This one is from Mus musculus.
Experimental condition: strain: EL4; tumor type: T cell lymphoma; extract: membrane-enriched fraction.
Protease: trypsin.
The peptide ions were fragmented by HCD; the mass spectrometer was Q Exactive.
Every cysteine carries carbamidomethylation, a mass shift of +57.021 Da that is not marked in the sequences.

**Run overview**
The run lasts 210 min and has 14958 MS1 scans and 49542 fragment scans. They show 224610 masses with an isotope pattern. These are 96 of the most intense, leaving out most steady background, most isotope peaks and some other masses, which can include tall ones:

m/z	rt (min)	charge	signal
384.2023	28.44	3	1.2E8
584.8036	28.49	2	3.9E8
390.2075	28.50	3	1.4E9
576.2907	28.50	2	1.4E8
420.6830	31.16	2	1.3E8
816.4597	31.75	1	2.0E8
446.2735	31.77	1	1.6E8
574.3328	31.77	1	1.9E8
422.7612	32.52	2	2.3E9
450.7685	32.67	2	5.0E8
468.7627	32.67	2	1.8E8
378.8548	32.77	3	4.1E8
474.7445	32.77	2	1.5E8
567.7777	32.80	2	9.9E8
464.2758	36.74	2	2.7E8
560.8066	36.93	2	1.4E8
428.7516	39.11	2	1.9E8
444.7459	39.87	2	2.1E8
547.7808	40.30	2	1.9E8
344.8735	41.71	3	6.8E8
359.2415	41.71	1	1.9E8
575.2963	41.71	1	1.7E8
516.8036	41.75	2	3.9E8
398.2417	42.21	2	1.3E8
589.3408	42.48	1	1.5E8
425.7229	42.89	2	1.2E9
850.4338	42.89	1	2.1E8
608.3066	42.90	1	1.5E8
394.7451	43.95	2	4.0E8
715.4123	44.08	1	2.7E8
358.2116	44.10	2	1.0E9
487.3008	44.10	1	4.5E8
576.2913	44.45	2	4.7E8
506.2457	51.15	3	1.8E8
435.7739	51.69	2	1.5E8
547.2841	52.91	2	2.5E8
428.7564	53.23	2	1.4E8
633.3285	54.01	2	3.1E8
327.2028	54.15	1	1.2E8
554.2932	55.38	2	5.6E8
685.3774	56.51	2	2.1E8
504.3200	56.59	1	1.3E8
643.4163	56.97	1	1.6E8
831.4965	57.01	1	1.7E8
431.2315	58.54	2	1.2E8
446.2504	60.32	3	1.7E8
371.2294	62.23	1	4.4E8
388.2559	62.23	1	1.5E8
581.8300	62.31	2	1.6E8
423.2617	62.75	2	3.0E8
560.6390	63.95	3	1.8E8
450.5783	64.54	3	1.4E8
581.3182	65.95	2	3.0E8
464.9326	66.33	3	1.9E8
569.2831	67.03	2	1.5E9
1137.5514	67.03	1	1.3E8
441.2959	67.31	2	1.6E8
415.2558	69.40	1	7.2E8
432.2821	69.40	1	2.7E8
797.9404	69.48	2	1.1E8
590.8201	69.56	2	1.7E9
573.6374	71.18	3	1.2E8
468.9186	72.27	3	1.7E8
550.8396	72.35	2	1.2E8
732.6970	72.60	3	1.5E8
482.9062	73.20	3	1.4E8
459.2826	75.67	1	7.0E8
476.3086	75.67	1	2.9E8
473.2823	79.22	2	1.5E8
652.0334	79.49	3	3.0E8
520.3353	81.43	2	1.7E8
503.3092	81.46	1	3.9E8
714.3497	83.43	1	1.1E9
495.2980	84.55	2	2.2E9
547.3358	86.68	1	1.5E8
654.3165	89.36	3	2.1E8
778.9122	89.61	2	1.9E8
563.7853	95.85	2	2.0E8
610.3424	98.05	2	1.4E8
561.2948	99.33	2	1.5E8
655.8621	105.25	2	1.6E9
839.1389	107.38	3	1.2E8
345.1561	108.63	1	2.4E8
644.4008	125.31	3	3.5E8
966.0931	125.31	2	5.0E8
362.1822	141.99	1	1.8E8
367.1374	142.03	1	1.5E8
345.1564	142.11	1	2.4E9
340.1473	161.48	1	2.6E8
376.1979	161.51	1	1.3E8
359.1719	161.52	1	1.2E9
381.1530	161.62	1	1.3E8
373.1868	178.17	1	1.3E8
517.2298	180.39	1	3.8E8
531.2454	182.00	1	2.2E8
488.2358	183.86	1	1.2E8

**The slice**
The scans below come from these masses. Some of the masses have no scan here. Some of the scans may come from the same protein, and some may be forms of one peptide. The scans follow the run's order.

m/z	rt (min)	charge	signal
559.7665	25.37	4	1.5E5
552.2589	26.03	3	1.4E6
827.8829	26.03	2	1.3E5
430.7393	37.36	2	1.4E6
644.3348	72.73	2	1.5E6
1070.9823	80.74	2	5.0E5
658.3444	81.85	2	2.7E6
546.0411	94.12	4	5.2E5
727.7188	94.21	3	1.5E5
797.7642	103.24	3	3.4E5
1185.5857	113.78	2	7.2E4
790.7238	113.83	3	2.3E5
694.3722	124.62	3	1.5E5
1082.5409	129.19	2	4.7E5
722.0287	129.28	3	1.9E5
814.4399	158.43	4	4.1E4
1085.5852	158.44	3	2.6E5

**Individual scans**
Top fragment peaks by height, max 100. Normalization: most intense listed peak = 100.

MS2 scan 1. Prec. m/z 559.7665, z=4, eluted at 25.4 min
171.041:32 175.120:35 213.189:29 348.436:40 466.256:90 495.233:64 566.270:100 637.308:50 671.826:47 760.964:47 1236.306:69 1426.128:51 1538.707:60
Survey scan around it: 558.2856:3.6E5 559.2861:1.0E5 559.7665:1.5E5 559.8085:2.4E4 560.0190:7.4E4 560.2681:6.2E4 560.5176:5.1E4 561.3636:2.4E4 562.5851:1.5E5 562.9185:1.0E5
Match: AHSAGAAASGGGGPQAQAHGEPHGR (confidence 0.60); alternatively anything else (confidence 0.40)
From: 7SK snRNA methylphosphate capping enzyme (Mepce, Q8K3A9), if the peptide is right
Fragment annotation: 566.270 [b7] | 466.256 [y4] | 495.233 [b6] | 637.308 [b8] | 175.120 [y1]

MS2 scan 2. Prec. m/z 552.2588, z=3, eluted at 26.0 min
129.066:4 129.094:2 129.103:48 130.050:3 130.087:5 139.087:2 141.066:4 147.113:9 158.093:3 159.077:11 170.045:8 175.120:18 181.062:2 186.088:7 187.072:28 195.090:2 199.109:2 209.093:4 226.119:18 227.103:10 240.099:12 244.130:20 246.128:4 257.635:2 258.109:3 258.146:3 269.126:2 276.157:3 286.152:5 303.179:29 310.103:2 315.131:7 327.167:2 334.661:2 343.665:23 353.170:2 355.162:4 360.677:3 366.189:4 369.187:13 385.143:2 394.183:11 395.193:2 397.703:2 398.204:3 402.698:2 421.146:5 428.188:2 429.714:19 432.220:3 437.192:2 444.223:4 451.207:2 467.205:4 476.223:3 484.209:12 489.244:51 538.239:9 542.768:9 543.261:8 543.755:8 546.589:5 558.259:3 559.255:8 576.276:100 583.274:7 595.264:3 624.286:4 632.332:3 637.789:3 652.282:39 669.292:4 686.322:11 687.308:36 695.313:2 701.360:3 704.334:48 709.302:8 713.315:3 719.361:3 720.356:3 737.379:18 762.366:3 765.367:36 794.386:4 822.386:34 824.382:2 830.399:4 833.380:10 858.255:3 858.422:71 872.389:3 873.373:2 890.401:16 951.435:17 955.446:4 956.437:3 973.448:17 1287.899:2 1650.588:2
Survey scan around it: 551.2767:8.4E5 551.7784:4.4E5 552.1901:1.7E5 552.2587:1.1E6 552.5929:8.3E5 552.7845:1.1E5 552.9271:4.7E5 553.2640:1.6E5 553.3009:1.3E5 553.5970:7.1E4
Match: GQAHGSGGLGEQSGEQR (confidence 0.99)
From: N-terminal amino-acid N(alpha)-acetyltransferase NatA (Naa10, Q8R2U5)
Fragment annotation: 576.276 [y5] | 489.244 [y4] | 704.334 [y6] | 652.282 [b8] | 687.308 [y6-NH3] | 765.367 [b9] | 822.386 [b10] | 303.179 [y2] | 187.072 [internal GE] | 343.665 [y6-H2O²⁺] | 175.120 [y1] | 951.435 [b11] | 890.401 [y8] | 240.099 [b3-NH3] | 159.077 [internal GE-CO] | 686.322 [y6-H2O] | 394.183 [b4] | 833.380 [y7] | 538.239 [b6] | 186.088 [b2] | 315.131 [internal GEQ] | 546.589 [prec-NH3³⁺] | 286.152 [y2-NH3] | 366.189 [a4] | 624.286 [a8] | 595.264 [b7] | 432.220 [y3] | 258.109 [internal EQ] | 158.093 [a2] | 476.223 [b11²⁺] | 872.389 [y8-H2O] | 558.259 [y5-H2O] | 873.373 [y8-NH3] | 451.207 [b5] | 437.192 [y8-NH3²⁺] | 402.698 [b10-H2O²⁺] | 195.090 [internal HG]

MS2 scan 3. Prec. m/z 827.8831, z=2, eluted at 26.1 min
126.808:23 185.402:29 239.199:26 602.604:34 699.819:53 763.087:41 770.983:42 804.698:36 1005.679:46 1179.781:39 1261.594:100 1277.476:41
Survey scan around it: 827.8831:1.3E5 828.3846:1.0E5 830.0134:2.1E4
Match: GQAHGSGGLGEQSGEQR (confidence 0.60); alternatively anything else (confidence 0.40)
From: N-terminal amino-acid N(alpha)-acetyltransferase NatA (Naa10, Q8R2U5), if the peptide is right
Fragment annotation: 1261.594 [y13] | 699.819 [y14²⁺]

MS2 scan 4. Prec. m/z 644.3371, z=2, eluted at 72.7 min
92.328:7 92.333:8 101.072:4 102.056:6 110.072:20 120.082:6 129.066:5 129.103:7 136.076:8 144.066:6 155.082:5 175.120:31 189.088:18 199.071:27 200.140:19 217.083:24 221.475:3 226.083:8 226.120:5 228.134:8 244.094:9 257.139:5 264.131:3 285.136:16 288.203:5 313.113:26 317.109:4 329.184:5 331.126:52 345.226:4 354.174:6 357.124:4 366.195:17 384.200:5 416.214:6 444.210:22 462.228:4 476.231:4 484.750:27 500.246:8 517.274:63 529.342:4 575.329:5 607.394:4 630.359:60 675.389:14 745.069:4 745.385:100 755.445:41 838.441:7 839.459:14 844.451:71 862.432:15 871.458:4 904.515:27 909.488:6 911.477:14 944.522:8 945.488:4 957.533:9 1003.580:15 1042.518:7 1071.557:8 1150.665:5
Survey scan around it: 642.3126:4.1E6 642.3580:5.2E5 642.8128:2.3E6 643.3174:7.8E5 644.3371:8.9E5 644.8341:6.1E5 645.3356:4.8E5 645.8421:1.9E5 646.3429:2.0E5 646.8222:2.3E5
Match: DTNLVDIPASSR (confidence 0.99)
From: B- and T-lymphocyte attenuator (Btla, Q32MV8)
Fragment annotation: 745.385 [y7] | 844.451 [y8] | 517.274 [y5] | 630.359 [y6] | 331.126 [b3] | 175.120 [y1] | 199.071 [b2-H2O] | 313.113 [b3-H2O] | 217.083 [b2] | 444.210 [b4] | 200.140 [internal NL-CO] | 189.088 [a2] | 957.533 [y9] | 500.246 [y5-NH3] | 228.134 [internal NL] | 416.214 [a4] | 329.184 [internal TNL]

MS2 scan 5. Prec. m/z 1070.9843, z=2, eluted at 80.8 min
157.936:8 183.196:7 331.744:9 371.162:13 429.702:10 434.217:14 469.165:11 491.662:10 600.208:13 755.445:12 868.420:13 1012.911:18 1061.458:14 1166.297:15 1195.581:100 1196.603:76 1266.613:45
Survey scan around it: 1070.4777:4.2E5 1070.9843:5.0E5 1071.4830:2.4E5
Match: QENNMQEAPTEYASICVR as its M+1 isotope (confidence 0.60); alternatively anything else (confidence 0.40)
From: B- and T-lymphocyte attenuator (Btla, Q32MV8), if the peptide is right
Fragment annotation: 1195.581 [y10] | 1266.613 [y11] | 1061.458 [prec-H2O²⁺] | 434.217 [y3] | 600.208 [b5-NH3] | 868.420 [y7] | 469.165 [b4-NH3]

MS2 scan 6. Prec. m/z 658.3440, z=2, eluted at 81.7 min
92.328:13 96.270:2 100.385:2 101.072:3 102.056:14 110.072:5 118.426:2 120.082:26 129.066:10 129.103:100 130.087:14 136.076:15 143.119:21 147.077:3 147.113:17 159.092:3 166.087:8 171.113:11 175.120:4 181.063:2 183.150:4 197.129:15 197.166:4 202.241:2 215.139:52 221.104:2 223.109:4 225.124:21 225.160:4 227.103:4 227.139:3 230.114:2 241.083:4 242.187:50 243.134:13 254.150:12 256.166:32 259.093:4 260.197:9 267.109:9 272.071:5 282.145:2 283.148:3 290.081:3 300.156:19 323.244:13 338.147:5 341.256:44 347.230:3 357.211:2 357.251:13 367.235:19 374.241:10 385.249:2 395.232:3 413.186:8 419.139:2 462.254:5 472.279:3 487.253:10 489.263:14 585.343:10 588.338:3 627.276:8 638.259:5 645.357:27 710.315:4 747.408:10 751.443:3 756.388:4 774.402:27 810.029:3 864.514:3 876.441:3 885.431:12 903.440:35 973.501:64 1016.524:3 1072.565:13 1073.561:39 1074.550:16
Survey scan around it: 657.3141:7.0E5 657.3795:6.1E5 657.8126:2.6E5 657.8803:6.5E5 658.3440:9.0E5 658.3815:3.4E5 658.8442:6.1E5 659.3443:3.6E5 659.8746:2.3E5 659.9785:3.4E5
Match: ELGLEEGVDNLK (confidence 0.99)
From: DnaJ homolog subfamily C member 9 (Dnajc9, Q91WN1)
Fragment annotation: 129.103 [y1-H2O] | 215.139 [a2] | 1073.561 [y10] | 903.440 [y8] | 645.357 [y6] | 774.402 [y7] | 225.124 [b2-H2O] | 300.156 [b3] | 147.113 [y1] | 489.263 [y4] | 130.087 [y1-NH3] | 102.056 [a1] | 243.134 [b2] | 885.431 [y8-H2O] | 374.241 [y3] | 260.197 [y2] | 756.388 [y7-H2O] | 395.232 [b4-H2O] | 1016.524 [y9] | 588.338 [y5] | 282.145 [b3-H2O] | 357.211 [y3-NH3]
Looks chimeric with: LKVPEWVDTVK, charge 2, m/z 657.38; its peaks: 242.187 [b2] | 341.256 [b3] | 347.230 [y3] | 462.254 [y4] | 747.408 [y6] | 973.501 [y8] | 1072.565 [y9]

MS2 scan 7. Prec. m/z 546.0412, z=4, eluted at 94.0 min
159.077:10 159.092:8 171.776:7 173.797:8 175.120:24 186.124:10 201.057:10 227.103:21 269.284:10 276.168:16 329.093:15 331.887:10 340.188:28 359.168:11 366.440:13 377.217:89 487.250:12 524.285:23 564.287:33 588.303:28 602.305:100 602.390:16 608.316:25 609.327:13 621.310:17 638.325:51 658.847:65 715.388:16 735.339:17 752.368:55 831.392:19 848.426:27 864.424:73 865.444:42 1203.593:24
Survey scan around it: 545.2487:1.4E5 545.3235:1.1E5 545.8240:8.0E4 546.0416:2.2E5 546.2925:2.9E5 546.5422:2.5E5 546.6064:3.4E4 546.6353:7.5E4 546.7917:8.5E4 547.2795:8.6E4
Match: GKDPTEHVPEIILNNFTTR (confidence 0.99)
From: Ribosome production factor 1 (Rpf1, Q7TND5)
Fragment annotation: 602.305 [b11²⁺] | 377.217 [y3] | 864.424 [b8] | 658.847 [b12²⁺] | 752.368 [y6] | 638.325 [y5] | 865.444 [y7] | 340.188 [internal PEI] | 848.426 [y7-NH3] | 175.120 [y1] | 1203.593 [b11] | 524.285 [y4] | 227.103 [internal PE] | 735.339 [y6-NH3] | 715.388 [b13²⁺] | 276.168 [y2] | 186.124 [b2]

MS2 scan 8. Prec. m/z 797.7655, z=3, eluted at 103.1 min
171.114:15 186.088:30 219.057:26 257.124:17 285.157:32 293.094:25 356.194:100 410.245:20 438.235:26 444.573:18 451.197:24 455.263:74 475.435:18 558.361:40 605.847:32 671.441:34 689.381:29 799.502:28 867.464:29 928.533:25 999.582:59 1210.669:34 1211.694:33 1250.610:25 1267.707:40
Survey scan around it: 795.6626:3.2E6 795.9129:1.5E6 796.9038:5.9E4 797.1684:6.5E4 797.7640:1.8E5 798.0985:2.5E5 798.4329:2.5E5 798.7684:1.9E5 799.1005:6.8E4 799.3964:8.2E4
Match: VANAVVQNAEQGPNAEQLGQLLK (confidence 0.99)
From: Serine/threonine-protein phosphatase 6 regulatory subunit 1 (Ppp6r1, Q7TSI3)
Fragment annotation: 356.194 [b4] | 455.263 [b5] | 999.582 [y9] | 558.361 [y5] | 1267.707 [y12] | 671.441 [y6] | 1210.669 [y11] | 285.157 [b3] | 605.847 [y11²⁺] | 186.088 [internal AN] | 689.381 [y13-H2O²⁺] | 867.464 [b9] | 799.502 [y7] | 438.235 [b5-NH3] | 928.533 [y8] | 257.124 [internal ANA] | 171.114 [b2]

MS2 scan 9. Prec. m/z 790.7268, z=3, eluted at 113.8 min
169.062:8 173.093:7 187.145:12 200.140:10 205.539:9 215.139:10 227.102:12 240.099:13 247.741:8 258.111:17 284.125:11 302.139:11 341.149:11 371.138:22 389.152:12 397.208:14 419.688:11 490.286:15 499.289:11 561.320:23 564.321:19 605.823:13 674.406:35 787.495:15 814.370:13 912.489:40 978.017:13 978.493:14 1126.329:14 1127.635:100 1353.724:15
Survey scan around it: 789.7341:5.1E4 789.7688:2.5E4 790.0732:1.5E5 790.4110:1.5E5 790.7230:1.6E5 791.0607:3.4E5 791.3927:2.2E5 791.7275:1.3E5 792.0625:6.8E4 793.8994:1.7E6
Match: EQMIQGQDSPEPDQLLATLEK (confidence 0.90)
From: Serine/threonine-protein phosphatase 6 regulatory subunit 1 (Ppp6r1, Q7TSI3)
Fragment annotation: 1127.635 [y10] | 674.406 [y6] | 561.320 [y5] | 371.138 [b3-H2O] | 564.321 [y10²⁺] | 258.111 [b2] | 1353.724 [y12] | 787.495 [y7] | 490.286 [y4] | 240.099 [b2-H2O] | 389.152 [b3] | 227.102 [internal PE] | 187.145 [internal TL-CO] | 341.149 [internal PDQ] | 215.139 [internal TL] | 173.093 [internal AT]

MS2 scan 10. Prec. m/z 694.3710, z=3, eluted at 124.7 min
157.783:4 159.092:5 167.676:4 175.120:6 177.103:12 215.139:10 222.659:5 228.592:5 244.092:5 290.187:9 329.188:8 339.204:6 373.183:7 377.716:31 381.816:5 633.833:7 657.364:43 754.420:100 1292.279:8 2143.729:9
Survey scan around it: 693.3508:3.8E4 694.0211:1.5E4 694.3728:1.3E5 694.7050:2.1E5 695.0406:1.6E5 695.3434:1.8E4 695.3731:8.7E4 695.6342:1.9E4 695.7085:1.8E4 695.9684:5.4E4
Match: LEPLQMTWGSLAPPLGNTR (confidence 0.60); alternatively anything else (confidence 0.40)
From: Serine/threonine-protein phosphatase 6 regulatory subunit 1 (Ppp6r1, Q7TSI3), if the peptide is right
Fragment annotation: 754.420 [y7] | 657.364 [y6] | 377.716 [y7²⁺] | 215.139 [a2] | 329.188 [y6²⁺] | 373.183 [y3-NH3] | 339.204 [internal PLQ] | 175.120 [y1] | 159.092 [W immonium]

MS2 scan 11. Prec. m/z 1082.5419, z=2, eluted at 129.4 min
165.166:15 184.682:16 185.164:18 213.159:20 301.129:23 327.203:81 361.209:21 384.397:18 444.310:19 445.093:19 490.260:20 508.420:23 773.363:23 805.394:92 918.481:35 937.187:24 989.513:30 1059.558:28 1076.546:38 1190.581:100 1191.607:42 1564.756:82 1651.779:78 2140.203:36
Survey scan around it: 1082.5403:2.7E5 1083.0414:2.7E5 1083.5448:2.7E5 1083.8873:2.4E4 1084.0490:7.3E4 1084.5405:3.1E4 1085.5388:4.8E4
Match: LVNWSCTLNSAISDIEVDK (confidence 0.99)
From: Valine--tRNA ligase (Vars1, Q9Z1Q9)
Fragment annotation: 1190.581 [y11] | 805.394 [y7] | 1564.756 [y14] | 327.203 [b3] | 1651.779 [y15] | 1076.546 [y10] | 918.481 [y8] | 989.513 [y9] | 301.129 [internal NW] | 361.209 [y3] | 213.159 [b2] | 185.164 [a2]

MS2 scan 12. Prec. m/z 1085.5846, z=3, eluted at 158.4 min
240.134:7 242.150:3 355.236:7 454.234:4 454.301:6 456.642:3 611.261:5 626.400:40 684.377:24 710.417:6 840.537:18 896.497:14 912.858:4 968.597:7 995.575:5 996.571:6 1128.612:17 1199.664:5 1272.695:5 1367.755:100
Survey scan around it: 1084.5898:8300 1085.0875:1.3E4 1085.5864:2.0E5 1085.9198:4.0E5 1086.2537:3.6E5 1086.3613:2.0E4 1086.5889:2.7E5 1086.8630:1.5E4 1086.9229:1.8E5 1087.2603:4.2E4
Match: AAVLVQQWVSYADTELIPAACGATLPALGLR (confidence 0.90)
From: Valine--tRNA ligase (Vars1, Q9Z1Q9)
Fragment annotation: 1367.755 [y14] | 626.400 [y6] | 684.377 [y14²⁺] | 840.537 [y8] | 1128.612 [y11] | 896.497 [b8] | 968.597 [y10] | 240.134 [internal PAA] | 355.236 [b4] | 454.301 [b5] | 710.417 [b7] | 996.571 [b9 13C] | 995.575 [b9] | 1199.664 [y12] | 242.150 [b3]

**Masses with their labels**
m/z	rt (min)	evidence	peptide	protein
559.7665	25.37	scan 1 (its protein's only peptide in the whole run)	AHSAGAAASGGGGPQAQAHGEPHGR (uncertain)	Mepce, if the peptide is right (rests on one peptide)
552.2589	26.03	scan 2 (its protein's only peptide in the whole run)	GQAHGSGGLGEQSGEQR	Naa10 (rests on one peptide)
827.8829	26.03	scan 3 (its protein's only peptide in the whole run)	GQAHGSGGLGEQSGEQR (uncertain)	Naa10, if the peptide is right (rests on one peptide)
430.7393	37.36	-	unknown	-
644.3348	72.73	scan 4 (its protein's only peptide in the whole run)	DTNLVDIPASSR	Btla (rests on one peptide)
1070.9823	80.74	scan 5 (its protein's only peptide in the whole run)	QENNMQEAPTEYASICVR as its M+1 isotope (uncertain)	Btla, if the peptide is right (rests on one peptide)
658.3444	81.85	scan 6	ELGLEEGVDNLK	Dnajc9
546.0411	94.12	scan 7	GKDPTEHVPEIILNNFTTR	Rpf1
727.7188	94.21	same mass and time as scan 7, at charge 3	GKDPTEHVPEIILNNFTTR	Rpf1
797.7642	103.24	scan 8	VANAVVQNAEQGPNAEQLGQLLK	Ppp6r1
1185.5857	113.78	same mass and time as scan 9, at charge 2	EQMIQGQDSPEPDQLLATLEK	Ppp6r1
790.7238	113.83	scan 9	EQMIQGQDSPEPDQLLATLEK	Ppp6r1
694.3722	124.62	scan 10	LEPLQMTWGSLAPPLGNTR (uncertain)	Ppp6r1, if the peptide is right
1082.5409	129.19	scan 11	LVNWSCTLNSAISDIEVDK	Vars1
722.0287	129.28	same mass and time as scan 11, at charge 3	LVNWSCTLNSAISDIEVDK	Vars1
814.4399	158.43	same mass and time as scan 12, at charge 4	AAVLVQQWVSYADTELIPAACGATLPALGLR	Vars1
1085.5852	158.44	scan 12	AAVLVQQWVSYADTELIPAACGATLPALGLR	Vars1

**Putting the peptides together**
- Scans 8 and 9: 2 peptides of Serine/threonine-protein phosphatase 6 regulatory subunit 1 (Ppp6r1, Q7TSI3). These scans cover residues 224-244 and 470-492 of its 856 residues. Scan 10 may belong here too.
- Scans 11 and 12: 2 peptides of Valine--tRNA ligase (Vars1, Q9Z1Q9). These scans cover residues 92-122 and 473-491 of its 1263 residues.